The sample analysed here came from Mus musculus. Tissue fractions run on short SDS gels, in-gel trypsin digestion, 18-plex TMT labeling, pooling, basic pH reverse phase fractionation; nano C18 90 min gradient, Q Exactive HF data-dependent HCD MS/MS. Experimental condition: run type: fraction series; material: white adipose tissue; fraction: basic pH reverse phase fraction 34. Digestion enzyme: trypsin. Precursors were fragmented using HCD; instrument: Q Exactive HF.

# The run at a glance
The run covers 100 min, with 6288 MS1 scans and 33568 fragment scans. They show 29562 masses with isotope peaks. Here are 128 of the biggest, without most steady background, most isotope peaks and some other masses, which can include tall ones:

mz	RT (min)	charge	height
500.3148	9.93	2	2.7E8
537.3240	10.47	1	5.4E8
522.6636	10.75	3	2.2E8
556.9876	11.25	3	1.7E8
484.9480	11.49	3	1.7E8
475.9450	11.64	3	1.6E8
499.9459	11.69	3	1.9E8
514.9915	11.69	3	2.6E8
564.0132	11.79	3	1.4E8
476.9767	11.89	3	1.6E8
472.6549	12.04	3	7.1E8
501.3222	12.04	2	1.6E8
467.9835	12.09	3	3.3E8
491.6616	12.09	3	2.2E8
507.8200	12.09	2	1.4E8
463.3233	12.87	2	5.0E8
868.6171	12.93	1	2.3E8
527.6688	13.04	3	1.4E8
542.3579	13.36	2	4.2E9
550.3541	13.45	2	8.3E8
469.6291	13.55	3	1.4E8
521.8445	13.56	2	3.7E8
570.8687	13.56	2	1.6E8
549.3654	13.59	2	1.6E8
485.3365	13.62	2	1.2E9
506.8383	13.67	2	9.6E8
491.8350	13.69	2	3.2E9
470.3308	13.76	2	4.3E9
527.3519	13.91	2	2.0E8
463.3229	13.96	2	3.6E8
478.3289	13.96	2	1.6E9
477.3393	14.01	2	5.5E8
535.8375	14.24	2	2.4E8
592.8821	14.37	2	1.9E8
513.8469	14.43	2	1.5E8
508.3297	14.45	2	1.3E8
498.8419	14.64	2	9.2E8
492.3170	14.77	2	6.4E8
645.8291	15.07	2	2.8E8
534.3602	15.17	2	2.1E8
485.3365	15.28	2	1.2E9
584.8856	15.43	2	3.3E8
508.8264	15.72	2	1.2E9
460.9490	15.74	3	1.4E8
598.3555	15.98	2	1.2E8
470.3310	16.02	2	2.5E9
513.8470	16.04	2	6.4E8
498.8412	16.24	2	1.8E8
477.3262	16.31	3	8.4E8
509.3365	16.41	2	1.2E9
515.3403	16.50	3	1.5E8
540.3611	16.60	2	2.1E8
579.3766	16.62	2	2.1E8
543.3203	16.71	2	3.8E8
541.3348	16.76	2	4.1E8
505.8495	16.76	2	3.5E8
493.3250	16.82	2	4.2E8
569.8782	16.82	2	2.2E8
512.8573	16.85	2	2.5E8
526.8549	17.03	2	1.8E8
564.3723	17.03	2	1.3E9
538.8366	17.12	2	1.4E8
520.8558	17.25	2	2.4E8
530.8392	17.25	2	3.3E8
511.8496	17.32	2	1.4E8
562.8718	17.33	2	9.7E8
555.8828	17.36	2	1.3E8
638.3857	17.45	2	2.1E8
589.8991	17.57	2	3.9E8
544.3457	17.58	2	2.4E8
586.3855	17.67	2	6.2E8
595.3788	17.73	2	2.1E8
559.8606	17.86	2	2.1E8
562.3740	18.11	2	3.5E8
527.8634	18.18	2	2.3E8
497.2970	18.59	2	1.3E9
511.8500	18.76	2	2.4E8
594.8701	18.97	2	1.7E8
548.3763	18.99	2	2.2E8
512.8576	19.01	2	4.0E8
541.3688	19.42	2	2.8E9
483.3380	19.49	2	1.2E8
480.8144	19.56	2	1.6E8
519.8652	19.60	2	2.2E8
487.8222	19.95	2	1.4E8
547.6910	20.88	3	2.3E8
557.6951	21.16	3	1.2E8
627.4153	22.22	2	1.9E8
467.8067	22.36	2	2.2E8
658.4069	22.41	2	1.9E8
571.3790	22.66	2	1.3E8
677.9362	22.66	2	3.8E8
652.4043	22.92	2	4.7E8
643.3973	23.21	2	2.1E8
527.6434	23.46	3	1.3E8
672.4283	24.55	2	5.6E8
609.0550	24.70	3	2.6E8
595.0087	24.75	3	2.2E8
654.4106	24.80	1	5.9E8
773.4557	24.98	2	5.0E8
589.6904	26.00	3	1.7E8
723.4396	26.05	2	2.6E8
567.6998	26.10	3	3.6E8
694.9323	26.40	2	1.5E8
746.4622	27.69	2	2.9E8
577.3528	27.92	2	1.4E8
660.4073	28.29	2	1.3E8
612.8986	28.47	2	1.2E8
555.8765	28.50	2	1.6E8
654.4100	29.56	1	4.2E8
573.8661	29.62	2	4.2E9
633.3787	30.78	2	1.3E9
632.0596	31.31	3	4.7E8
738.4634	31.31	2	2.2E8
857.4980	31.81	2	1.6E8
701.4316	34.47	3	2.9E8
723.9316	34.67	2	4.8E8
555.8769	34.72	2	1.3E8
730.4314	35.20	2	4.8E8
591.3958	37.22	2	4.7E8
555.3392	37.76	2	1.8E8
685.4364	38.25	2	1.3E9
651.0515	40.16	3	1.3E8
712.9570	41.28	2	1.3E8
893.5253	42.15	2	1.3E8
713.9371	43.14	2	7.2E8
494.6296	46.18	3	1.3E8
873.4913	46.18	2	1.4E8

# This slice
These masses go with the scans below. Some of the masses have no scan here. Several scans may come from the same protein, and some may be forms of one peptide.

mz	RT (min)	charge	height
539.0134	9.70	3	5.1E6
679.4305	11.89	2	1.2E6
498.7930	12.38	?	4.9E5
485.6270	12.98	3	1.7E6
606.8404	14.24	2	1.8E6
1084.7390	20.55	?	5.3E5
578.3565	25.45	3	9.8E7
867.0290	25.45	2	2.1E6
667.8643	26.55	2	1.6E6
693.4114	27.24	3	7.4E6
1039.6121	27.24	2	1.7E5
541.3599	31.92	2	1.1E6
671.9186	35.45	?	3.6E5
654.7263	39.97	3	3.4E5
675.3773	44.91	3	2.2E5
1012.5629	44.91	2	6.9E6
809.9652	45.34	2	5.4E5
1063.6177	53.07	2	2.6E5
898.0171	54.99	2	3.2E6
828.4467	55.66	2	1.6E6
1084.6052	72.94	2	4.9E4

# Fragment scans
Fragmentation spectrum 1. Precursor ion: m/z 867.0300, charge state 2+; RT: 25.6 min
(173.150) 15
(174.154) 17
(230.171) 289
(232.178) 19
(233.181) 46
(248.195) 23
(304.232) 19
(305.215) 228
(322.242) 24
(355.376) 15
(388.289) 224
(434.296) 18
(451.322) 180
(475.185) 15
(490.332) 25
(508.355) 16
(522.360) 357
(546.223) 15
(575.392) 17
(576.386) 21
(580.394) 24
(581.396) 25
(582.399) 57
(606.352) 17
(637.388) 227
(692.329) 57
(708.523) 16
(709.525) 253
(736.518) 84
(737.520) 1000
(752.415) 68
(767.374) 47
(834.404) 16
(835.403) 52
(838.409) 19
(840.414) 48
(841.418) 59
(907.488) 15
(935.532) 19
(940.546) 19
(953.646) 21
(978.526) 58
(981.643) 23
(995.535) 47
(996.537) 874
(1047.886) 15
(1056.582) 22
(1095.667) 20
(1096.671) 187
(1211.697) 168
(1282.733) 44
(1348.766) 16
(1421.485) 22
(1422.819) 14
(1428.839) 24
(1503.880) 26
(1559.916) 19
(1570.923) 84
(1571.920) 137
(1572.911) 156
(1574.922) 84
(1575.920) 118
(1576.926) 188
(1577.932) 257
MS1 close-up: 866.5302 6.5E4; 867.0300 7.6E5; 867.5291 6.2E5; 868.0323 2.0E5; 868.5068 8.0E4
Match: (tmtpro)-K(tmtpro)PFDDAK(tmtpro) (high)
Protein: Glutathione S-transferase A3 (Gsta3, P30115)
Identified fragments:
(173.150) 15 = none
(174.154) 17 = none
(230.171) 289 = none
(232.178) 19 = none
(233.181) 46 = none
(248.195) 23 = none
(304.232) 19 = none
(305.215) 228 = intact tag
(322.242) 24 = none
(355.376) 15 = none
(388.289) 224 = none
(434.296) 18 = y_1-NH3
(451.322) 180 = y_1
(475.185) 15 = internal PFDD
(490.332) 25 = none
(508.355) 16 = none
(522.360) 357 = y_2
(546.223) 15 = internal PFDDA
(575.392) 17 = none
(576.386) 21 = none
(580.394) 24 = none
(581.396) 25 = none
(582.399) 57 = none
(606.352) 17 = b_5++
(637.388) 227 = y_3
(692.329) 57 = none
(708.523) 16 = none
(709.525) 253 = a_1
(736.518) 84 = none
(737.520) 1000 = b_1
(752.415) 68 = y_4
(767.374) 47 = none
(834.404) 16 = none
(835.403) 52 = none
(838.409) 19 = none
(840.414) 48 = none
(841.418) 59 = none
(907.488) 15 = none
(935.532) 19 = none
(940.546) 19 = none
(953.646) 21 = a_3
(978.526) 58 = y_6-H2O
(981.643) 23 = b_3
(995.535) 47 = none
(996.537) 874 = y_6
(1047.886) 15 = none
(1056.582) 22 = none
(1095.667) 20 = none
(1096.671) 187 = b_4
(1211.697) 168 = b_5
(1282.733) 44 = b_6
(1348.766) 16 = none
(1421.485) 22 = none
(1422.819) 14 = none
(1428.839) 24 = none
(1503.880) 26 = none
(1559.916) 19 = none
(1570.923) 84 = none
(1571.920) 137 = none
(1572.911) 156 = none
(1574.922) 84 = none
(1575.920) 118 = none
(1576.926) 188 = none
(1577.932) 257 = none

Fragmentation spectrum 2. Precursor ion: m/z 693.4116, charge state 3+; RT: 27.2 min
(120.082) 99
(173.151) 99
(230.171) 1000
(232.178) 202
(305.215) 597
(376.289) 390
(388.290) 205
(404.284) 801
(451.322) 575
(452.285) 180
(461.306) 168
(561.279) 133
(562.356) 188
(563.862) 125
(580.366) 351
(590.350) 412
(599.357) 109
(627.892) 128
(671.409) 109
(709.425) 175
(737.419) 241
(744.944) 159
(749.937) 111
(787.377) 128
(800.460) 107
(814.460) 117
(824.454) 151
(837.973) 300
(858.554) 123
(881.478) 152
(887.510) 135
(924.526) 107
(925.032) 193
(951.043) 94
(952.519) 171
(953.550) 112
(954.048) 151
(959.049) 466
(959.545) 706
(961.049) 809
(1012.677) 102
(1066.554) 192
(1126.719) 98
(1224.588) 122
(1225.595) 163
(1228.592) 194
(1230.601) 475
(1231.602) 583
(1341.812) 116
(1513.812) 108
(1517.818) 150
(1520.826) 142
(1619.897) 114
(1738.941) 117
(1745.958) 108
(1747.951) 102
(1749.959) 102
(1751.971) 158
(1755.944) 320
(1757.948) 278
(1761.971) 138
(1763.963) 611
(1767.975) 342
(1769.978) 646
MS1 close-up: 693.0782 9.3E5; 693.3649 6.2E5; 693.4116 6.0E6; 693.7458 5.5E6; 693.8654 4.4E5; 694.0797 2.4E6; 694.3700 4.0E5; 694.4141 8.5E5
Match: (tmtpro)-VGEFSGANK(tmtpro)EK(tmtpro) (high)
Protein: Thioredoxin (Txn, P10639)
Identified fragments:
(120.082) 99 = F immonium
(173.151) 99 = none
(230.171) 1000 = none
(232.178) 202 = none
(305.215) 597 = intact tag
(376.289) 390 = a_1
(388.290) 205 = none
(404.284) 801 = b_1
(451.322) 575 = y_1
(452.285) 180 = none
(461.306) 168 = b_2
(561.279) 133 = none
(562.356) 188 = a_3
(563.862) 125 = y_4++
(580.366) 351 = y_2
(590.350) 412 = b_3
(599.357) 109 = none
(627.892) 128 = y_6++
(671.409) 109 = y_7++
(709.425) 175 = a_4
(737.419) 241 = b_4
(744.944) 159 = y_8++
(749.937) 111 = b_9++
(787.377) 128 = none
(800.460) 107 = y_9-H2O++
(814.460) 117 = b_10++
(824.454) 151 = b_5
(837.973) 300 = y_10++
(858.554) 123 = none
(881.478) 152 = b_6
(887.510) 135 = none
(924.526) 107 = none
(925.032) 193 = none
(951.043) 94 = none
(952.519) 171 = b_7
(953.550) 112 = none
(954.048) 151 = none
(959.049) 466 = none
(959.545) 706 = none
(961.049) 809 = none
(1012.677) 102 = y_3
(1066.554) 192 = b_8
(1126.719) 98 = y_4
(1224.588) 122 = none
(1225.595) 163 = none
(1228.592) 194 = none
(1230.601) 475 = none
(1231.602) 583 = none
(1341.812) 116 = y_7
(1513.812) 108 = none
(1517.818) 150 = none
(1520.826) 142 = none
(1619.897) 114 = none
(1738.941) 117 = none
(1745.958) 108 = none
(1747.951) 102 = none
(1749.959) 102 = none
(1751.971) 158 = none
(1755.944) 320 = none
(1757.948) 278 = none
(1761.971) 138 = none
(1763.963) 611 = none
(1767.975) 342 = none
(1769.978) 646 = none

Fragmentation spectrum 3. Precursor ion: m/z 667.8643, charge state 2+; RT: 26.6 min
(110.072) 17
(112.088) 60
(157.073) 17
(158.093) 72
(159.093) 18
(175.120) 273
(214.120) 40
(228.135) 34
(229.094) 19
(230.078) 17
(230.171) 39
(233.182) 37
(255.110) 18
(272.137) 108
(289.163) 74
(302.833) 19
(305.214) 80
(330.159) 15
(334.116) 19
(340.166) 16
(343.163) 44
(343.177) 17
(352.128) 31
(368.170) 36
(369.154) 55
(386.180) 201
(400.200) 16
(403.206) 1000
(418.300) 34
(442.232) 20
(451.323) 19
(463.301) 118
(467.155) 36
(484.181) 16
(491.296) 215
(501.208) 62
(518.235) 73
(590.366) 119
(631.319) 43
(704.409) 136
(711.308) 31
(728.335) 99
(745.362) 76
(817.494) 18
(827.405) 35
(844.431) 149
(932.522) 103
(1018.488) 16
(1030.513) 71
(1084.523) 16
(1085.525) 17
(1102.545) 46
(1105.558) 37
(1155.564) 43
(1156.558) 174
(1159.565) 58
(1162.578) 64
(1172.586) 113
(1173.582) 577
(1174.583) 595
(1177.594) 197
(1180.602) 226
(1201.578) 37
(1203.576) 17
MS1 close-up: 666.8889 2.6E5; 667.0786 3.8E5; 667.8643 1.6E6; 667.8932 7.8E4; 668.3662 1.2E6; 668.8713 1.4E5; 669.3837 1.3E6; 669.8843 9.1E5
Match: (tmtpro)-WVNLDNNR (high)
Protein: Prolargin (Prelp, Q9JK53)
Identified fragments:
(110.072) 17 = none
(112.088) 60 = R-NH3 immonium
(157.073) 17 = none
(158.093) 72 = y_1-NH3
(159.093) 18 = W immonium
(175.120) 273 = y_1
(214.120) 40 = internal VN
(228.135) 34 = internal NL
(229.094) 19 = internal NN
(230.078) 17 = internal DN
(230.171) 39 = none
(233.182) 37 = none
(255.110) 18 = none
(272.137) 108 = y_2-NH3
(289.163) 74 = y_2
(302.833) 19 = none
(305.214) 80 = intact tag
(330.159) 15 = none
(334.116) 19 = none
(340.166) 16 = none
(343.163) 44 = internal NLD
(343.177) 17 = none
(352.128) 31 = none
(368.170) 36 = none
(369.154) 55 = none
(386.180) 201 = y_3-NH3
(400.200) 16 = none
(403.206) 1000 = y_3
(418.300) 34 = none
(442.232) 20 = internal VNLD
(451.323) 19 = none
(463.301) 118 = a_1
(467.155) 36 = none
(484.181) 16 = none
(491.296) 215 = b_1
(501.208) 62 = y_4-NH3
(518.235) 73 = y_4
(590.366) 119 = b_2
(631.319) 43 = y_5
(704.409) 136 = b_3
(711.308) 31 = none
(728.335) 99 = y_6-NH3
(745.362) 76 = y_6
(817.494) 18 = b_4
(827.405) 35 = y_7-NH3
(844.431) 149 = y_7
(932.522) 103 = b_5
(1018.488) 16 = none
(1030.513) 71 = none
(1084.523) 16 = none
(1085.525) 17 = none
(1102.545) 46 = none
(1105.558) 37 = none
(1155.564) 43 = none
(1156.558) 174 = none
(1159.565) 58 = none
(1162.578) 64 = none
(1172.586) 113 = none
(1173.582) 577 = none
(1174.583) 595 = none
(1177.594) 197 = none
(1180.602) 226 = none
(1201.578) 37 = none
(1203.576) 17 = none

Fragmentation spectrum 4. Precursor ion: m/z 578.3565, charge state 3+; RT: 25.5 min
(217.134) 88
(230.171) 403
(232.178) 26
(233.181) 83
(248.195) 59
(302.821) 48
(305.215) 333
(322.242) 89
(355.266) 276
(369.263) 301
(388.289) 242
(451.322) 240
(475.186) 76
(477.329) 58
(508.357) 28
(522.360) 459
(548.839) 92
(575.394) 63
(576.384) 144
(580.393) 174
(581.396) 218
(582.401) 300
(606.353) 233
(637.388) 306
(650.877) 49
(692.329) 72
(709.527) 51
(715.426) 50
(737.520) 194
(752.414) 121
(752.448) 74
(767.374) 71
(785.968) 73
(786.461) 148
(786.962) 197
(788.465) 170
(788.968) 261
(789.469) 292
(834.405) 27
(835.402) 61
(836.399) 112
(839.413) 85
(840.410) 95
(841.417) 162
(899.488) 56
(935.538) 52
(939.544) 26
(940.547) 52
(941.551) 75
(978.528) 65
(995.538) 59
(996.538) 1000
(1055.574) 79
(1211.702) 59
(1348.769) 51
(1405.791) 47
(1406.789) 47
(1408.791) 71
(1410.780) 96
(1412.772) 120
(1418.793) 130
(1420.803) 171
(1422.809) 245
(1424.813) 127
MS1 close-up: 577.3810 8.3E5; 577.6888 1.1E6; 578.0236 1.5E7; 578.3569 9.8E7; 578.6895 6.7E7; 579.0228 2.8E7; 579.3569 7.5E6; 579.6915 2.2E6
Same neutral mass as scan 1, at another charge and at about the same time. Recurring here: that scan's b_1, b_5, b_5++, y_1, y_2, y_3, y_4 and y_6.
Match: (tmtpro)-K(tmtpro)PFDDAK(tmtpro) (high)
Protein: Glutathione S-transferase A3 (Gsta3, P30115)
Identified fragments:
(217.134) 88 = none
(230.171) 403 = none
(232.178) 26 = none
(233.181) 83 = none
(248.195) 59 = none
(302.821) 48 = none
(305.215) 333 = intact tag
(322.242) 89 = none
(355.266) 276 = none
(369.263) 301 = b_1++
(388.289) 242 = none
(451.322) 240 = y_1
(475.186) 76 = internal PFDD
(477.329) 58 = none
(508.357) 28 = none
(522.360) 459 = y_2
(548.839) 92 = b_4++
(575.394) 63 = none
(576.384) 144 = none
(580.393) 174 = none
(581.396) 218 = none
(582.401) 300 = none
(606.353) 233 = b_5++
(637.388) 306 = y_3
(650.877) 49 = none
(692.329) 72 = none
(709.527) 51 = a_1
(715.426) 50 = none
(737.520) 194 = b_1
(752.414) 121 = y_4
(752.448) 74 = none
(767.374) 71 = none
(785.968) 73 = none
(786.461) 148 = none
(786.962) 197 = none
(788.465) 170 = none
(788.968) 261 = none
(789.469) 292 = none
(834.405) 27 = none
(835.402) 61 = none
(836.399) 112 = none
(839.413) 85 = none
(840.410) 95 = none
(841.417) 162 = none
(899.488) 56 = y_5
(935.538) 52 = none
(939.544) 26 = none
(940.547) 52 = none
(941.551) 75 = none
(978.528) 65 = y_6-H2O
(995.538) 59 = none
(996.538) 1000 = y_6
(1055.574) 79 = none
(1211.702) 59 = b_5
(1348.769) 51 = none
(1405.791) 47 = none
(1406.789) 47 = none
(1408.791) 71 = none
(1410.780) 96 = none
(1412.772) 120 = none
(1418.793) 130 = none
(1420.803) 171 = none
(1422.809) 245 = none
(1424.813) 127 = none

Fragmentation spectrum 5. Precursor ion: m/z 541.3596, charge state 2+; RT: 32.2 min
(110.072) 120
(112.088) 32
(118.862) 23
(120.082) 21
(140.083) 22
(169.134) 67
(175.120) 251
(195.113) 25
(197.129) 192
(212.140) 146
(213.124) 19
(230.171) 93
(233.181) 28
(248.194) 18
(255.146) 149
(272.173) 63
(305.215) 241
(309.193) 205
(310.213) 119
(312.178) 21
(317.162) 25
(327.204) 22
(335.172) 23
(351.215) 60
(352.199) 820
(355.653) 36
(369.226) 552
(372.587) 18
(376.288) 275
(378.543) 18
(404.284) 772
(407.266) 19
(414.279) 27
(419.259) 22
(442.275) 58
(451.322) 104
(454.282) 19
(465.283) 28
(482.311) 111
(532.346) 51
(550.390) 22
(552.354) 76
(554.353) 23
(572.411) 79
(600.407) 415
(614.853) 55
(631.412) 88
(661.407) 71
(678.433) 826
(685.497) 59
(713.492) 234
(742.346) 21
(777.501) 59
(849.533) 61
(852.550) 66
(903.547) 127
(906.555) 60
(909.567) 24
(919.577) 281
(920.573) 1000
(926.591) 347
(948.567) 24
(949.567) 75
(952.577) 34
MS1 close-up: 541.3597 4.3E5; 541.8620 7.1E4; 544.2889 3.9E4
Match: (tmtpro)-VPVIPPR (high)
Protein: Prolargin (Prelp, Q9JK53)
Identified fragments:
(110.072) 120 = none
(112.088) 32 = R-NH3 immonium
(118.862) 23 = none
(120.082) 21 = none
(140.083) 22 = none
(169.134) 67 = internal PV-CO
(175.120) 251 = y_1
(195.113) 25 = internal PP
(197.129) 192 = internal PV
(212.140) 146 = none
(213.124) 19 = none
(230.171) 93 = none
(233.181) 28 = none
(248.194) 18 = none
(255.146) 149 = y_2-NH3
(272.173) 63 = y_2
(305.215) 241 = intact tag
(309.193) 205 = none
(310.213) 119 = internal PVI
(312.178) 21 = none
(317.162) 25 = none
(327.204) 22 = none
(335.172) 23 = none
(351.215) 60 = y_3-H2O
(352.199) 820 = y_3-NH3
(355.653) 36 = none
(369.226) 552 = y_3
(372.587) 18 = none
(376.288) 275 = a_1
(378.543) 18 = none
(404.284) 772 = b_1
(407.266) 19 = internal PVIP
(414.279) 27 = none
(419.259) 22 = none
(442.275) 58 = none
(451.322) 104 = none
(454.282) 19 = none
(465.283) 28 = y_4-NH3
(482.311) 111 = y_4
(532.346) 51 = none
(550.390) 22 = none
(552.354) 76 = none
(554.353) 23 = none
(572.411) 79 = a_3
(600.407) 415 = b_3
(614.853) 55 = none
(631.412) 88 = none
(661.407) 71 = y_6-NH3
(678.433) 826 = y_6
(685.497) 59 = a_4
(713.492) 234 = b_4
(742.346) 21 = none
(777.501) 59 = none
(849.533) 61 = none
(852.550) 66 = none
(903.547) 127 = none
(906.555) 60 = none
(909.567) 24 = none
(919.577) 281 = none
(920.573) 1000 = none
(926.591) 347 = none
(948.567) 24 = none
(949.567) 75 = none
(952.577) 34 = none

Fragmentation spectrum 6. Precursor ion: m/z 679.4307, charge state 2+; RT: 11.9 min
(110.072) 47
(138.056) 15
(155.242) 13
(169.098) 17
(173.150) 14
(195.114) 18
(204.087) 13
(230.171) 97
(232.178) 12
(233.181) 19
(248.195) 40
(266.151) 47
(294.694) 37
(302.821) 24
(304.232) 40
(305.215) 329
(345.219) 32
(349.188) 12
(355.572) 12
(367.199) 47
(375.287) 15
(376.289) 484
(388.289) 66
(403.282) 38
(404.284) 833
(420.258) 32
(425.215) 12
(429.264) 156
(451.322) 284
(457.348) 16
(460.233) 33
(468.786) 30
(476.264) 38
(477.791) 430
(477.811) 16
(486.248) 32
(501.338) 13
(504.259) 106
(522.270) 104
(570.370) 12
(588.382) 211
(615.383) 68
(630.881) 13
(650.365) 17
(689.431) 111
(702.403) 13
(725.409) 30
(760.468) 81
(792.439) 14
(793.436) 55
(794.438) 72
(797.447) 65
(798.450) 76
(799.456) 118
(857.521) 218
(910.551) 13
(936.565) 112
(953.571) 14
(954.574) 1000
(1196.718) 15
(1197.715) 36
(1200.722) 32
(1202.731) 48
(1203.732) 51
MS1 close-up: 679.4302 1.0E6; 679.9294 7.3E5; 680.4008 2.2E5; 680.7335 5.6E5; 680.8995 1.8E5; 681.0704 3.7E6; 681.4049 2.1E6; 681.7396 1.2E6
Match: (tmtpro)-VPPATHK(tmtpro) (high)
Protein: Hsc70-interacting protein (St13, Q99L47)
Identified fragments:
(110.072) 47 = H immonium
(138.056) 15 = none
(155.242) 13 = none
(169.098) 17 = internal PA
(173.150) 14 = none
(195.114) 18 = internal PP
(204.087) 13 = none
(230.171) 97 = none
(232.178) 12 = none
(233.181) 19 = none
(248.195) 40 = none
(266.151) 47 = internal PPA
(294.694) 37 = none
(302.821) 24 = none
(304.232) 40 = none
(305.215) 329 = intact tag
(345.219) 32 = none
(349.188) 12 = none
(355.572) 12 = none
(367.199) 47 = internal PPAT
(375.287) 15 = none
(376.289) 484 = a_1
(388.289) 66 = none
(403.282) 38 = none
(404.284) 833 = b_1
(420.258) 32 = y_5-H2O++
(425.215) 12 = none
(429.264) 156 = y_5++
(451.322) 284 = y_1
(457.348) 16 = none
(460.233) 33 = none
(468.786) 30 = y_6-H2O++
(476.264) 38 = none
(477.791) 430 = y_6++
(477.811) 16 = none
(486.248) 32 = none
(501.338) 13 = b_2
(504.259) 106 = internal PPATH
(522.270) 104 = none
(570.370) 12 = y_2-H2O
(588.382) 211 = y_2
(615.383) 68 = none
(630.881) 13 = none
(650.365) 17 = none
(689.431) 111 = y_3
(702.403) 13 = none
(725.409) 30 = none
(760.468) 81 = y_4
(792.439) 14 = none
(793.436) 55 = none
(794.438) 72 = none
(797.447) 65 = none
(798.450) 76 = none
(799.456) 118 = none
(857.521) 218 = y_5
(910.551) 13 = none
(936.565) 112 = y_6-H2O
(953.571) 14 = none
(954.574) 1000 = y_6
(1196.718) 15 = none
(1197.715) 36 = none
(1200.722) 32 = none
(1202.731) 48 = none
(1203.732) 51 = none

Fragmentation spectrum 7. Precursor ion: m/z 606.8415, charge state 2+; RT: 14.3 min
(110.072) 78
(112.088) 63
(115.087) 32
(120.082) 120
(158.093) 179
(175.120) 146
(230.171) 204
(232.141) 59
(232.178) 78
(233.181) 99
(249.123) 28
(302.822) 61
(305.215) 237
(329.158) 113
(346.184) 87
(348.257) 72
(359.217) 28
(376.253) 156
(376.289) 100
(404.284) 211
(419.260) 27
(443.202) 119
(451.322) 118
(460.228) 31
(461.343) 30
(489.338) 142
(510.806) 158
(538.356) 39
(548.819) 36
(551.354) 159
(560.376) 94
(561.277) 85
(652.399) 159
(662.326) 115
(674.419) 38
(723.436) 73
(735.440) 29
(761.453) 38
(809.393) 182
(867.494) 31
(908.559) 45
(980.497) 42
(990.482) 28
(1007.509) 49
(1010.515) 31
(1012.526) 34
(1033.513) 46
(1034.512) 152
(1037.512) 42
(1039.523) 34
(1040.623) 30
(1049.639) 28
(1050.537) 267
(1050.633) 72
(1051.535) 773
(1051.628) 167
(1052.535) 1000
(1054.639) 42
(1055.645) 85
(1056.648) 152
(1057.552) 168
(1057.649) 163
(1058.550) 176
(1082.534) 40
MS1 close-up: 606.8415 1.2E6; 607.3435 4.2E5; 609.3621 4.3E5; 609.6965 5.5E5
Match: (tmtpro)-VFTTNNGR (high)
Protein: Histone deacetylase complex subunit SAP18 (Sap18, O55128)
Identified fragments:
(110.072) 78 = none
(112.088) 63 = R-NH3 immonium
(115.087) 32 = none
(120.082) 120 = F immonium
(158.093) 179 = y_1-NH3
(175.120) 146 = y_1
(230.171) 204 = none
(232.141) 59 = y_2
(232.178) 78 = none
(233.181) 99 = none
(249.123) 28 = none
(302.822) 61 = none
(305.215) 237 = intact tag
(329.158) 113 = y_3-NH3
(346.184) 87 = y_3
(348.257) 72 = none
(359.217) 28 = none
(376.253) 156 = none
(376.289) 100 = a_1
(404.284) 211 = b_1
(419.260) 27 = none
(443.202) 119 = y_4-NH3
(451.322) 118 = none
(460.228) 31 = y_4
(461.343) 30 = none
(489.338) 142 = none
(510.806) 158 = none
(538.356) 39 = none
(548.819) 36 = none
(551.354) 159 = b_2
(560.376) 94 = none
(561.277) 85 = y_5
(652.399) 159 = b_3
(662.326) 115 = y_6
(674.419) 38 = none
(723.436) 73 = none
(735.440) 29 = b_4-H2O
(761.453) 38 = none
(809.393) 182 = y_7
(867.494) 31 = b_5
(908.559) 45 = none
(980.497) 42 = none
(990.482) 28 = none
(1007.509) 49 = none
(1010.515) 31 = none
(1012.526) 34 = none
(1033.513) 46 = none
(1034.512) 152 = none
(1037.512) 42 = none
(1039.523) 34 = none
(1040.623) 30 = none
(1049.639) 28 = none
(1050.537) 267 = none
(1050.633) 72 = none
(1051.535) 773 = none
(1051.628) 167 = none
(1052.535) 1000 = none
(1054.639) 42 = none
(1055.645) 85 = none
(1056.648) 152 = none
(1057.552) 168 = none
(1057.649) 163 = none
(1058.550) 176 = none
(1082.534) 40 = none

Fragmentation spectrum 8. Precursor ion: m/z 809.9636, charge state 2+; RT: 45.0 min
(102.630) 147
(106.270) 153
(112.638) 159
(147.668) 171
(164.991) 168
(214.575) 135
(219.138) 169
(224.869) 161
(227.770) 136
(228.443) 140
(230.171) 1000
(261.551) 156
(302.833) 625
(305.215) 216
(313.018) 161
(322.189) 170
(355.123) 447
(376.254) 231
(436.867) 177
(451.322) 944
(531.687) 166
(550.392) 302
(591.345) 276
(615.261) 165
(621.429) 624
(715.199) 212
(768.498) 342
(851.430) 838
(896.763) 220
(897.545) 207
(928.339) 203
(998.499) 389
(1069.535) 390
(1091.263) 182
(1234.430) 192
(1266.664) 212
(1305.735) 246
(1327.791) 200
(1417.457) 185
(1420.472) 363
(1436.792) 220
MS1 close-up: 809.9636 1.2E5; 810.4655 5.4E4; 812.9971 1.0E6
Match: (tmtpro)-ATNMEFAVK(tmtpro) (high)
Protein: Ribosomal protein S6 kinase alpha-3 (Rps6ka3, P18654)
Identified fragments:
(102.630) 147 = none
(106.270) 153 = none
(112.638) 159 = none
(147.668) 171 = none
(164.991) 168 = none
(214.575) 135 = none
(219.138) 169 = none
(224.869) 161 = none
(227.770) 136 = none
(228.443) 140 = none
(230.171) 1000 = none
(261.551) 156 = none
(302.833) 625 = none
(305.215) 216 = intact tag
(313.018) 161 = none
(322.189) 170 = none
(355.123) 447 = none
(376.254) 231 = b_1
(436.867) 177 = none
(451.322) 944 = y_1
(531.687) 166 = none
(550.392) 302 = y_2
(591.345) 276 = b_3
(615.261) 165 = none
(621.429) 624 = y_3
(715.199) 212 = none
(768.498) 342 = y_4
(851.430) 838 = b_5
(896.763) 220 = none
(897.545) 207 = y_5
(928.339) 203 = none
(998.499) 389 = b_6
(1069.535) 390 = b_7
(1091.263) 182 = none
(1234.430) 192 = none
(1266.664) 212 = none
(1305.735) 246 = none
(1327.791) 200 = none
(1417.457) 185 = none
(1420.472) 363 = none
(1436.792) 220 = none

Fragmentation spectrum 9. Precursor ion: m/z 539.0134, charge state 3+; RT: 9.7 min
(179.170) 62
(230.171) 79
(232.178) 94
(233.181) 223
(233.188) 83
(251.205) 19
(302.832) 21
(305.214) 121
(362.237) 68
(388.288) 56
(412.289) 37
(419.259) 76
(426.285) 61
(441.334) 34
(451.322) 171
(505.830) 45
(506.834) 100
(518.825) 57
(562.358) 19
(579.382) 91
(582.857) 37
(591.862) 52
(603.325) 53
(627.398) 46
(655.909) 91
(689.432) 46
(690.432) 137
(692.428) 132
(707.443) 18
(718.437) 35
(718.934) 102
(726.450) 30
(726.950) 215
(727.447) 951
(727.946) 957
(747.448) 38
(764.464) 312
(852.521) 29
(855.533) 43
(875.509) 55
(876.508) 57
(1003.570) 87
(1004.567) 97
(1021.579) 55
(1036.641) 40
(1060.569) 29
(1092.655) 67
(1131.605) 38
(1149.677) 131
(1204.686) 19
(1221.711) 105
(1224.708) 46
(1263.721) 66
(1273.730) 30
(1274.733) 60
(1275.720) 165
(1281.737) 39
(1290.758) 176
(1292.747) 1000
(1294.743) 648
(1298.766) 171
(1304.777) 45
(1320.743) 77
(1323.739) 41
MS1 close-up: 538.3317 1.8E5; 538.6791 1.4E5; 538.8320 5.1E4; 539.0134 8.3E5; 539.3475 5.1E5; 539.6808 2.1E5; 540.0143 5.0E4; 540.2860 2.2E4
Match: (tmtpro)-GK(tmtpro)GGQQK(tmtpro) (fairly high)
Protein: RIKEN cDNA 5430401F13 gene (5430401F13Rik, E9Q328)
Identified fragments:
(179.170) 62 = none
(230.171) 79 = none
(232.178) 94 = none
(233.181) 223 = none
(233.188) 83 = none
(251.205) 19 = none
(302.832) 21 = none
(305.214) 121 = intact tag
(362.237) 68 = b_1
(388.288) 56 = none
(412.289) 37 = none
(419.259) 76 = none
(426.285) 61 = b_3++
(441.334) 34 = none
(451.322) 171 = y_1
(505.830) 45 = none
(506.834) 100 = none
(518.825) 57 = b_5++
(562.358) 19 = y_2-NH3
(579.382) 91 = y_2
(582.857) 37 = b_6++
(591.862) 52 = none
(603.325) 53 = none
(627.398) 46 = y_6++
(655.909) 91 = none
(689.432) 46 = y_3-H2O
(690.432) 137 = none
(692.428) 132 = none
(707.443) 18 = y_3
(718.437) 35 = none
(718.934) 102 = none
(726.450) 30 = none
(726.950) 215 = none
(727.447) 951 = none
(727.946) 957 = none
(747.448) 38 = none
(764.464) 312 = y_4
(852.521) 29 = none
(855.533) 43 = none
(875.509) 55 = none
(876.508) 57 = none
(1003.570) 87 = none
(1004.567) 97 = none
(1021.579) 55 = none
(1036.641) 40 = b_5
(1060.569) 29 = none
(1092.655) 67 = none
(1131.605) 38 = none
(1149.677) 131 = none
(1204.686) 19 = none
(1221.711) 105 = none
(1224.708) 46 = none
(1263.721) 66 = none
(1273.730) 30 = none
(1274.733) 60 = none
(1275.720) 165 = none
(1281.737) 39 = none
(1290.758) 176 = none
(1292.747) 1000 = none
(1294.743) 648 = none
(1298.766) 171 = none
(1304.777) 45 = none
(1320.743) 77 = none
(1323.739) 41 = none

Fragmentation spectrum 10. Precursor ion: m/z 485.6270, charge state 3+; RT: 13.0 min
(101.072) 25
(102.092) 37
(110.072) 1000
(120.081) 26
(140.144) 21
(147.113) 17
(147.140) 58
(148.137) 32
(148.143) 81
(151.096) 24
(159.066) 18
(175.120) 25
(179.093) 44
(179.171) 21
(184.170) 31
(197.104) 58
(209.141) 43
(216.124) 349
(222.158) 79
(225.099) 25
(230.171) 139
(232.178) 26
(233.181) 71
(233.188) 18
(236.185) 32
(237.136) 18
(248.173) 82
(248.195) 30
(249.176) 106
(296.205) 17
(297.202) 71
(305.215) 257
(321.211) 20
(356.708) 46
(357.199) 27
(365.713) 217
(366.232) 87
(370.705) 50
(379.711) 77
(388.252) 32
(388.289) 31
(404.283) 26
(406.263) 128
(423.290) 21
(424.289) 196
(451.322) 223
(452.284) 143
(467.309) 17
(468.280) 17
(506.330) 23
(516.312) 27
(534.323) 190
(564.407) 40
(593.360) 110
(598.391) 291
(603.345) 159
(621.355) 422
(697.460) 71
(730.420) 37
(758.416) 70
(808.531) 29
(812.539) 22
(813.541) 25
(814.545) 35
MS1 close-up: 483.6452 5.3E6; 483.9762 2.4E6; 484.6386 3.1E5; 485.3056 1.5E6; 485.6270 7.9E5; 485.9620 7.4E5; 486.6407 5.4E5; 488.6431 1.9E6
Match: (tmtpro)-TQSHVFK(tmtpro) (high)
Protein: Calcium-binding and coiled-coil domain-containing protein 1 (Calcoco1, Q8CGU1)
Identified fragments:
(101.072) 25 = Q immonium
(102.092) 37 = none
(110.072) 1000 = H immonium
(120.081) 26 = F immonium
(140.144) 21 = none
(147.113) 17 = none
(147.140) 58 = none
(148.137) 32 = none
(148.143) 81 = none
(151.096) 24 = none
(159.066) 18 = none
(175.120) 25 = none
(179.093) 44 = none
(179.171) 21 = none
(184.170) 31 = none
(197.104) 58 = internal SH-CO
(209.141) 43 = internal HV-CO
(216.124) 349 = none
(222.158) 79 = none
(225.099) 25 = internal SH
(230.171) 139 = none
(232.178) 26 = none
(233.181) 71 = none
(233.188) 18 = none
(236.185) 32 = none
(237.136) 18 = internal HV
(248.173) 82 = none
(248.195) 30 = none
(249.176) 106 = none
(296.205) 17 = none
(297.202) 71 = none
(305.215) 257 = intact tag
(321.211) 20 = none
(356.708) 46 = none
(357.199) 27 = none
(365.713) 217 = none
(366.232) 87 = none
(370.705) 50 = b_4-H2O++
(379.711) 77 = b_4++
(388.252) 32 = none
(388.289) 31 = none
(404.283) 26 = none
(406.263) 128 = b_1
(423.290) 21 = none
(424.289) 196 = none
(451.322) 223 = y_1
(452.284) 143 = none
(467.309) 17 = none
(468.280) 17 = none
(506.330) 23 = a_2
(516.312) 27 = b_2-H2O
(534.323) 190 = b_2
(564.407) 40 = none
(593.360) 110 = a_3
(598.391) 291 = y_2
(603.345) 159 = b_3-H2O
(621.355) 422 = b_3
(697.460) 71 = y_3
(730.420) 37 = a_4
(758.416) 70 = b_4
(808.531) 29 = none
(812.539) 22 = none
(813.541) 25 = none
(814.545) 35 = none

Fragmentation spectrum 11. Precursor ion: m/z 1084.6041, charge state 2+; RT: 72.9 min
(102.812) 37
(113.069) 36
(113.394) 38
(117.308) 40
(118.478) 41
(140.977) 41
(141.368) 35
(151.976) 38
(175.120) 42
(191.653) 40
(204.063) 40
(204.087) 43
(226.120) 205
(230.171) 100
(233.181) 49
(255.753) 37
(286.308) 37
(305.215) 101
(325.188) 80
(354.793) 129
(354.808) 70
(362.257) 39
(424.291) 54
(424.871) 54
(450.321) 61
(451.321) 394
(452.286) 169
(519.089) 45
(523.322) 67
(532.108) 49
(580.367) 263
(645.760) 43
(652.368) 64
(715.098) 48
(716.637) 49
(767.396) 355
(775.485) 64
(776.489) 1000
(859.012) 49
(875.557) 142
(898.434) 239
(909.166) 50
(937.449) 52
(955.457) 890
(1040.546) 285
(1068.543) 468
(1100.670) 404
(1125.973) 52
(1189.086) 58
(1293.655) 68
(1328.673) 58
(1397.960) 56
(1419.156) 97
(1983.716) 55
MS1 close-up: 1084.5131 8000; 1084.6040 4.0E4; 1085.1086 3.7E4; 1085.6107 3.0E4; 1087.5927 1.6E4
Match: (tmtpro)-FAEDMGIPQVPVEK(tmtpro) (high)
Protein: Isoaspartyl peptidase/L-asparaginase (Asrgl1, Q8C0M9)
Identified fragments:
(102.812) 37 = none
(113.069) 36 = none
(113.394) 38 = none
(117.308) 40 = none
(118.478) 41 = none
(140.977) 41 = none
(141.368) 35 = none
(151.976) 38 = none
(175.120) 42 = none
(191.653) 40 = none
(204.063) 40 = none
(204.087) 43 = none
(226.120) 205 = internal PQ
(230.171) 100 = none
(233.181) 49 = none
(255.753) 37 = none
(286.308) 37 = none
(305.215) 101 = intact tag
(325.188) 80 = internal PQV
(354.793) 129 = none
(354.808) 70 = none
(362.257) 39 = none
(424.291) 54 = a_1
(424.871) 54 = none
(450.321) 61 = none
(451.321) 394 = y_1
(452.286) 169 = b_1
(519.089) 45 = none
(523.322) 67 = b_2
(532.108) 49 = none
(580.367) 263 = y_2
(645.760) 43 = none
(652.368) 64 = b_3
(715.098) 48 = none
(716.637) 49 = none
(767.396) 355 = b_4
(775.485) 64 = none
(776.489) 1000 = y_4
(859.012) 49 = none
(875.557) 142 = y_5
(898.434) 239 = b_5
(909.166) 50 = none
(937.449) 52 = b_6-H2O
(955.457) 890 = b_6
(1040.546) 285 = a_7
(1068.543) 468 = b_7
(1100.670) 404 = y_7
(1125.973) 52 = none
(1189.086) 58 = none
(1293.655) 68 = b_9
(1328.673) 58 = none
(1397.960) 56 = none
(1419.156) 97 = none
(1983.716) 55 = none

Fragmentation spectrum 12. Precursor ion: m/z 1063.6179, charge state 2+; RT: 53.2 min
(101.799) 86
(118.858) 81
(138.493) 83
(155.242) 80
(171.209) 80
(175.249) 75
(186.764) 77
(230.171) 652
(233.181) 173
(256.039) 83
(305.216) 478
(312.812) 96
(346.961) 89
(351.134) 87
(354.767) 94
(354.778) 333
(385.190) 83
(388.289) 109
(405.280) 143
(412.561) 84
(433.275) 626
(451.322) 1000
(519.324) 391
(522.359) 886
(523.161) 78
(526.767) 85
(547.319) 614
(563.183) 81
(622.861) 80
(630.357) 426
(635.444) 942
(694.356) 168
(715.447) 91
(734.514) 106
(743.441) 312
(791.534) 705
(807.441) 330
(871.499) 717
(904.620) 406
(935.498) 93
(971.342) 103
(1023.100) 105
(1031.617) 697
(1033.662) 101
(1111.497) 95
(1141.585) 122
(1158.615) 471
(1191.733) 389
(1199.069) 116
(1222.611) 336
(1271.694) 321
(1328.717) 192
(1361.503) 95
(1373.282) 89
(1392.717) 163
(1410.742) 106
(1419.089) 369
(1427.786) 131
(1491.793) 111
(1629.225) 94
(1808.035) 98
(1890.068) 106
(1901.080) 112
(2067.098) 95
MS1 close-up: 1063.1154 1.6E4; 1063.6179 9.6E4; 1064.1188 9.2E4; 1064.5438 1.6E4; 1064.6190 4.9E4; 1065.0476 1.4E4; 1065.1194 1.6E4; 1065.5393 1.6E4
Match: (tmtpro)-QNM(ox)LQGTEIGVLAK(tmtpro) (high)
Protein: GTP:AMP phosphotransferase AK3, mitochondrial (Ak3, Q9WTP7)
Identified fragments:
(101.799) 86 = none
(118.858) 81 = none
(138.493) 83 = none
(155.242) 80 = none
(171.209) 80 = none
(175.249) 75 = none
(186.764) 77 = none
(230.171) 652 = none
(233.181) 173 = none
(256.039) 83 = none
(305.216) 478 = intact tag
(312.812) 96 = none
(346.961) 89 = none
(351.134) 87 = none
(354.767) 94 = none
(354.778) 333 = none
(385.190) 83 = none
(388.289) 109 = none
(405.280) 143 = a_1
(412.561) 84 = none
(433.275) 626 = b_1
(451.322) 1000 = y_1
(519.324) 391 = a_2
(522.359) 886 = y_2
(523.161) 78 = none
(526.767) 85 = none
(547.319) 614 = b_2
(563.183) 81 = none
(622.861) 80 = none
(630.357) 426 = b_3-CH4SO
(635.444) 942 = y_3
(694.356) 168 = b_3
(715.447) 91 = none
(734.514) 106 = y_4
(743.441) 312 = b_4-CH4SO
(791.534) 705 = y_5
(807.441) 330 = b_4
(871.499) 717 = b_5-CH4SO
(904.620) 406 = y_6
(935.498) 93 = b_5
(971.342) 103 = none
(1023.100) 105 = none
(1031.617) 697 = p-CH4SO++
(1033.662) 101 = y_7
(1111.497) 95 = none
(1141.585) 122 = none
(1158.615) 471 = b_8-CH4SO
(1191.733) 389 = y_9
(1199.069) 116 = none
(1222.611) 336 = b_8
(1271.694) 321 = b_9-CH4SO
(1328.717) 192 = b_10-CH4SO
(1361.503) 95 = none
(1373.282) 89 = none
(1392.717) 163 = b_10
(1410.742) 106 = none
(1419.089) 369 = none
(1427.786) 131 = b_11-CH4SO
(1491.793) 111 = b_11
(1629.225) 94 = none
(1808.035) 98 = none
(1890.068) 106 = none
(1901.080) 112 = none
(2067.098) 95 = none

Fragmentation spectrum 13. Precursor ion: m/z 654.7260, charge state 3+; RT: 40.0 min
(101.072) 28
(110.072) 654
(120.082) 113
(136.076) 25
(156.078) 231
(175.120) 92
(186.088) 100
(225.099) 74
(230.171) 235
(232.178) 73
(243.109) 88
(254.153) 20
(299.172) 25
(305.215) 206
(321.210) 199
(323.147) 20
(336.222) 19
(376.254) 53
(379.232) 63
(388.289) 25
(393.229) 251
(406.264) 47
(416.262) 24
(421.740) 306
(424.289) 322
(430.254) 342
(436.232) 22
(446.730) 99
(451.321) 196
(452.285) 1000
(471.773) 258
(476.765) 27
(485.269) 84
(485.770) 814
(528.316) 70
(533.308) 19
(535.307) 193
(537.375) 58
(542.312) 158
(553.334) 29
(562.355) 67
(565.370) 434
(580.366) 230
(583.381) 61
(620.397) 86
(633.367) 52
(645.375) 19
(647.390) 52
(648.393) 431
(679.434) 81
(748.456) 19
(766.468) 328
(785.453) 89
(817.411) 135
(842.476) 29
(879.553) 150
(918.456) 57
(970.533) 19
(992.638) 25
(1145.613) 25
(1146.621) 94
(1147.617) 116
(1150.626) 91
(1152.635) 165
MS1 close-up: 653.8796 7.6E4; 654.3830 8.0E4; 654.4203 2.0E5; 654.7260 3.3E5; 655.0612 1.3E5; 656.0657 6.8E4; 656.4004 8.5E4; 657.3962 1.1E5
Match: (tmtpro)-TELHGQLISVEK(tmtpro) (high)
Protein: SAFB-like transcription modulator (Sltm, Q8CH25)
Identified fragments:
(101.072) 28 = Q immonium
(110.072) 654 = H immonium
(120.082) 113 = none
(136.076) 25 = none
(156.078) 231 = none
(175.120) 92 = none
(186.088) 100 = internal GQ
(225.099) 74 = none
(230.171) 235 = none
(232.178) 73 = none
(243.109) 88 = none
(254.153) 20 = none
(299.172) 25 = internal GQL
(305.215) 206 = intact tag
(321.210) 199 = none
(323.147) 20 = internal HGQ
(336.222) 19 = none
(376.254) 53 = none
(379.232) 63 = none
(388.289) 25 = none
(393.229) 251 = b_4++
(406.264) 47 = b_1
(416.262) 24 = none
(421.740) 306 = b_5++
(424.289) 322 = none
(430.254) 342 = none
(436.232) 22 = internal LHGQ
(446.730) 99 = none
(451.321) 196 = y_1
(452.285) 1000 = none
(471.773) 258 = none
(476.765) 27 = b_6-H2O++
(485.269) 84 = none
(485.770) 814 = b_6++
(528.316) 70 = none
(533.308) 19 = b_7-H2O++
(535.307) 193 = b_2
(537.375) 58 = none
(542.312) 158 = b_7++
(553.334) 29 = none
(562.355) 67 = y_2-H2O
(565.370) 434 = none
(580.366) 230 = y_2
(583.381) 61 = none
(620.397) 86 = a_3
(633.367) 52 = b_9-H2O++
(645.375) 19 = none
(647.390) 52 = none
(648.393) 431 = b_3
(679.434) 81 = y_3
(748.456) 19 = y_4-H2O
(766.468) 328 = y_4
(785.453) 89 = b_4
(817.411) 135 = none
(842.476) 29 = b_5
(879.553) 150 = y_5
(918.456) 57 = none
(970.533) 19 = b_6
(992.638) 25 = y_6
(1145.613) 25 = none
(1146.621) 94 = none
(1147.617) 116 = none
(1150.626) 91 = none
(1152.635) 165 = none

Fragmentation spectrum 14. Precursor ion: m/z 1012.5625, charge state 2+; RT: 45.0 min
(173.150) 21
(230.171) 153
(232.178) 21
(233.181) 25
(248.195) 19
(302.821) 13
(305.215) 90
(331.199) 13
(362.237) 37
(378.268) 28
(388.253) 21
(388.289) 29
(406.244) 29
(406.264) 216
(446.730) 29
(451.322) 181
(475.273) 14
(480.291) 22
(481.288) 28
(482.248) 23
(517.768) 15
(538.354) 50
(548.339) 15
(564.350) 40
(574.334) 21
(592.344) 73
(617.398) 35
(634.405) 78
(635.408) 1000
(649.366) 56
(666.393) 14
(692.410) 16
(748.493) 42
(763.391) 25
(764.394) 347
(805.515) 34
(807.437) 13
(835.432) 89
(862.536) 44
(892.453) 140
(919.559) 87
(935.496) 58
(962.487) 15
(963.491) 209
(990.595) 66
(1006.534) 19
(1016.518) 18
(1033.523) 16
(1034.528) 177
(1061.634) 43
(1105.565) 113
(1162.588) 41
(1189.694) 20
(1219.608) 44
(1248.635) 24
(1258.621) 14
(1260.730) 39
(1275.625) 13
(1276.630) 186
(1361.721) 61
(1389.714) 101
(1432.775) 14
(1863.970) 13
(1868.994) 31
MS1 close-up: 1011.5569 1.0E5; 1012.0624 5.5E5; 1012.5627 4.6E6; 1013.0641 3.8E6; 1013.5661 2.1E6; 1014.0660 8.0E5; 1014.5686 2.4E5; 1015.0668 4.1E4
Match: (tmtpro)-TWGDAGAAAGGGIPSK(tmtpro) (high)
Protein: cAMP-dependent protein kinase type II-beta regulatory subunit (Prkar2b, P31324)
Identified fragments:
(173.150) 21 = none
(230.171) 153 = none
(232.178) 21 = none
(233.181) 25 = none
(248.195) 19 = none
(302.821) 13 = none
(305.215) 90 = intact tag
(331.199) 13 = none
(362.237) 37 = none
(378.268) 28 = a_1
(388.253) 21 = none
(388.289) 29 = none
(406.244) 29 = none
(406.264) 216 = b_1
(446.730) 29 = none
(451.322) 181 = y_1
(475.273) 14 = none
(480.291) 22 = none
(481.288) 28 = none
(482.248) 23 = none
(517.768) 15 = none
(538.354) 50 = y_2
(548.339) 15 = none
(564.350) 40 = a_2
(574.334) 21 = b_2-H2O
(592.344) 73 = b_2
(617.398) 35 = y_3-H2O
(634.405) 78 = none
(635.408) 1000 = y_3
(649.366) 56 = b_3
(666.393) 14 = none
(692.410) 16 = none
(748.493) 42 = y_4
(763.391) 25 = none
(764.394) 347 = b_4
(805.515) 34 = y_5
(807.437) 13 = a_5
(835.432) 89 = b_5
(862.536) 44 = y_6
(892.453) 140 = b_6
(919.559) 87 = y_7
(935.496) 58 = a_7
(962.487) 15 = none
(963.491) 209 = b_7
(990.595) 66 = y_8
(1006.534) 19 = a_8
(1016.518) 18 = b_8-H2O
(1033.523) 16 = none
(1034.528) 177 = b_8
(1061.634) 43 = y_9
(1105.565) 113 = b_9
(1162.588) 41 = b_10
(1189.694) 20 = y_11
(1219.608) 44 = b_11
(1248.635) 24 = a_12
(1258.621) 14 = b_12-H2O
(1260.730) 39 = y_12
(1275.625) 13 = none
(1276.630) 186 = b_12
(1361.721) 61 = a_13
(1389.714) 101 = b_13
(1432.775) 14 = y_14
(1863.970) 13 = none
(1868.994) 31 = none

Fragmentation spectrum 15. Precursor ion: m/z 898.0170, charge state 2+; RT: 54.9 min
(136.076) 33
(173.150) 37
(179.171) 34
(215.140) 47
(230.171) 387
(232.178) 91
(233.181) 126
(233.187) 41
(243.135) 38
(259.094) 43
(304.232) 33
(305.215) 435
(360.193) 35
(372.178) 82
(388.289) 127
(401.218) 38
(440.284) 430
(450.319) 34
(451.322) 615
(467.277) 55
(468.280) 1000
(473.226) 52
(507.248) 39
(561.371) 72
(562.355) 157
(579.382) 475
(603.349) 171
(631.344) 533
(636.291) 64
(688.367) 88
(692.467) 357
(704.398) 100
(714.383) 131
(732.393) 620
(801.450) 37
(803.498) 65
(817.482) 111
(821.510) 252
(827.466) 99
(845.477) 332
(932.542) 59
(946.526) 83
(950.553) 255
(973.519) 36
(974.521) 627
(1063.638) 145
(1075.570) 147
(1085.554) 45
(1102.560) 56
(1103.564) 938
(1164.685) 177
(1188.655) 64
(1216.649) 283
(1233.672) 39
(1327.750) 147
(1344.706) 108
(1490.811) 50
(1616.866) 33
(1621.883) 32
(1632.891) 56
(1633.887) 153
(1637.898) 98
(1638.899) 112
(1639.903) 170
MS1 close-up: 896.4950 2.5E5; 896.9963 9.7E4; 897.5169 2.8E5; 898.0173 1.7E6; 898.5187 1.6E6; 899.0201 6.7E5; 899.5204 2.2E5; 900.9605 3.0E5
Match: (tmtpro)-YYTLEEIQK(tmtpro) (high)
Protein: Cytochrome b5 (Cyb5a, P56395)
Identified fragments:
(136.076) 33 = Y immonium
(173.150) 37 = none
(179.171) 34 = none
(215.140) 47 = internal TL
(230.171) 387 = none
(232.178) 91 = none
(233.181) 126 = none
(233.187) 41 = none
(243.135) 38 = internal LE
(259.094) 43 = internal EE
(304.232) 33 = none
(305.215) 435 = intact tag
(360.193) 35 = none
(372.178) 82 = internal LEE
(388.289) 127 = none
(401.218) 38 = none
(440.284) 430 = a_1
(450.319) 34 = none
(451.322) 615 = y_1
(467.277) 55 = none
(468.280) 1000 = b_1
(473.226) 52 = internal TLEE
(507.248) 39 = internal YTLE
(561.371) 72 = y_2-H2O
(562.355) 157 = y_2-NH3
(579.382) 475 = y_2
(603.349) 171 = a_2
(631.344) 533 = b_2
(636.291) 64 = none
(688.367) 88 = none
(692.467) 357 = y_3
(704.398) 100 = a_3
(714.383) 131 = b_3-H2O
(732.393) 620 = b_3
(801.450) 37 = none
(803.498) 65 = y_4-H2O
(817.482) 111 = a_4
(821.510) 252 = y_4
(827.466) 99 = b_4-H2O
(845.477) 332 = b_4
(932.542) 59 = y_5-H2O
(946.526) 83 = a_5
(950.553) 255 = y_5
(973.519) 36 = none
(974.521) 627 = b_5
(1063.638) 145 = y_6
(1075.570) 147 = a_6
(1085.554) 45 = b_6-H2O
(1102.560) 56 = none
(1103.564) 938 = b_6
(1164.685) 177 = y_7
(1188.655) 64 = a_7
(1216.649) 283 = b_7
(1233.672) 39 = none
(1327.750) 147 = y_8
(1344.706) 108 = b_8
(1490.811) 50 = none
(1616.866) 33 = none
(1621.883) 32 = none
(1632.891) 56 = none
(1633.887) 153 = none
(1637.898) 98 = none
(1638.899) 112 = none
(1639.903) 170 = none

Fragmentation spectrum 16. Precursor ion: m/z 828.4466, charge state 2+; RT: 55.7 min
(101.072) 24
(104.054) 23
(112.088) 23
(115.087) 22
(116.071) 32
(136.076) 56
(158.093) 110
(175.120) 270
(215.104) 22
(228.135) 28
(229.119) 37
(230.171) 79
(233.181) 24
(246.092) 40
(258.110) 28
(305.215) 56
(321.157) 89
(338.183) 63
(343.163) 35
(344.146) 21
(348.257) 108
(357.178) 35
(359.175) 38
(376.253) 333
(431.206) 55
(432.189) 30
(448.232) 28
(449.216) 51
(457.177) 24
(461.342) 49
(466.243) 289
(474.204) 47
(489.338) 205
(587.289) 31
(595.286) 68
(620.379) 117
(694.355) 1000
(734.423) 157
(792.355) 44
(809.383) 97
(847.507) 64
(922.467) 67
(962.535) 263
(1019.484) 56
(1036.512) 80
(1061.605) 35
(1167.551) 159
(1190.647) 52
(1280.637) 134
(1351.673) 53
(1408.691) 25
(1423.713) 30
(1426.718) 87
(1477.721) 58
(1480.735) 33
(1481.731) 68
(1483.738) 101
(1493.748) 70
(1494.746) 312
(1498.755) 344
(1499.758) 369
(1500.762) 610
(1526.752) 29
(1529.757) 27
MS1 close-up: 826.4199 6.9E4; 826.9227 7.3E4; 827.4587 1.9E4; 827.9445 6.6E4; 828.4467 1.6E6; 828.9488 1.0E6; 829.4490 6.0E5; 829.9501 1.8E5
Match: (tmtpro)-AIMNLDVEQYR (high)
Protein: Glycerol-3-phosphate dehydrogenase, mitochondrial (Gpd2, Q64521)
Identified fragments:
(101.072) 24 = Q immonium
(104.054) 23 = M immonium
(112.088) 23 = R-NH3 immonium
(115.087) 22 = none
(116.071) 32 = none
(136.076) 56 = Y immonium
(158.093) 110 = y_1-NH3
(175.120) 270 = y_1
(215.104) 22 = internal DV
(228.135) 28 = internal NL
(229.119) 37 = internal LD
(230.171) 79 = none
(233.181) 24 = none
(246.092) 40 = internal MN
(258.110) 28 = internal EQ
(305.215) 56 = intact tag
(321.157) 89 = y_2-NH3
(338.183) 63 = y_2
(343.163) 35 = internal NLD
(344.146) 21 = internal DVE
(348.257) 108 = a_1
(357.178) 35 = internal VEQ
(359.175) 38 = internal IMN
(376.253) 333 = b_1
(431.206) 55 = none
(432.189) 30 = none
(448.232) 28 = y_3-H2O
(449.216) 51 = y_3-NH3
(457.177) 24 = none
(461.342) 49 = a_2
(466.243) 289 = y_3
(474.204) 47 = internal MNLD
(489.338) 205 = b_2
(587.289) 31 = none
(595.286) 68 = y_4
(620.379) 117 = b_3
(694.355) 1000 = y_5
(734.423) 157 = b_4
(792.355) 44 = y_6-NH3
(809.383) 97 = y_6
(847.507) 64 = b_5
(922.467) 67 = y_7
(962.535) 263 = b_6
(1019.484) 56 = y_8-NH3
(1036.512) 80 = y_8
(1061.605) 35 = b_7
(1167.551) 159 = y_9
(1190.647) 52 = b_8
(1280.637) 134 = y_10
(1351.673) 53 = none
(1408.691) 25 = none
(1423.713) 30 = none
(1426.718) 87 = none
(1477.721) 58 = none
(1480.735) 33 = none
(1481.731) 68 = none
(1483.738) 101 = none
(1493.748) 70 = none
(1494.746) 312 = none
(1498.755) 344 = none
(1499.758) 369 = none
(1500.762) 610 = none
(1526.752) 29 = none
(1529.757) 27 = none

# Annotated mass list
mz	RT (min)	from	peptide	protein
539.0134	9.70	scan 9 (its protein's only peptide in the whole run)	(tmtpro)-GK(tmtpro)GGQQK(tmtpro)	RIKEN cDNA 5430401F13 gene (E9Q328) (rests on one peptide)
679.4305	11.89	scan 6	(tmtpro)-VPPATHK(tmtpro)	St13
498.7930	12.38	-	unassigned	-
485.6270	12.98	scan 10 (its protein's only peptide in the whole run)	(tmtpro)-TQSHVFK(tmtpro)	Calcoco1 (rests on one peptide)
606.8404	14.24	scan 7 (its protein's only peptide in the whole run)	(tmtpro)-VFTTNNGR	Sap18 (rests on one peptide)
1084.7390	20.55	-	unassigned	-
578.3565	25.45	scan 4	(tmtpro)-K(tmtpro)PFDDAK(tmtpro)	Gsta3
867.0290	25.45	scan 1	(tmtpro)-K(tmtpro)PFDDAK(tmtpro)	Gsta3
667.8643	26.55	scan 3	(tmtpro)-WVNLDNNR	Prelp
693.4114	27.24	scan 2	(tmtpro)-VGEFSGANK(tmtpro)EK(tmtpro)	Txn
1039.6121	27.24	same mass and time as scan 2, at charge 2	(tmtpro)-VGEFSGANK(tmtpro)EK(tmtpro)	Txn
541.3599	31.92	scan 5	(tmtpro)-VPVIPPR	Prelp
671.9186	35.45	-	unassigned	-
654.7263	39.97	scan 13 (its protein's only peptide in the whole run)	(tmtpro)-TELHGQLISVEK(tmtpro)	Sltm (rests on one peptide)
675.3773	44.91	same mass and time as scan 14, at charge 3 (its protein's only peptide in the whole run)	(tmtpro)-TWGDAGAAAGGGIPSK(tmtpro)	Prkar2b (rests on one peptide)
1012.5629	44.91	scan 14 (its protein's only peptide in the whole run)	(tmtpro)-TWGDAGAAAGGGIPSK(tmtpro)	Prkar2b (rests on one peptide)
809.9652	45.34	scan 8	(tmtpro)-ATNMEFAVK(tmtpro)	Rps6ka3
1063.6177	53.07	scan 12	(tmtpro)-QNM(ox)LQGTEIGVLAK(tmtpro)	Ak3
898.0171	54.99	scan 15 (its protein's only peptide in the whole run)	(tmtpro)-YYTLEEIQK(tmtpro)	Cyb5a (rests on one peptide)
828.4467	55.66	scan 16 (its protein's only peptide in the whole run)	(tmtpro)-AIMNLDVEQYR	Gpd2 (rests on one peptide)
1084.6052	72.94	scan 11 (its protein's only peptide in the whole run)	(tmtpro)-FAEDMGIPQVPVEK(tmtpro)	Asrgl1 (rests on one peptide)

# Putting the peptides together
- Scans 3 and 5: 2 peptides of Prolargin (Prelp, Q9JK53). These scans cover residues 93-99 and 126-133 of its 378 residues.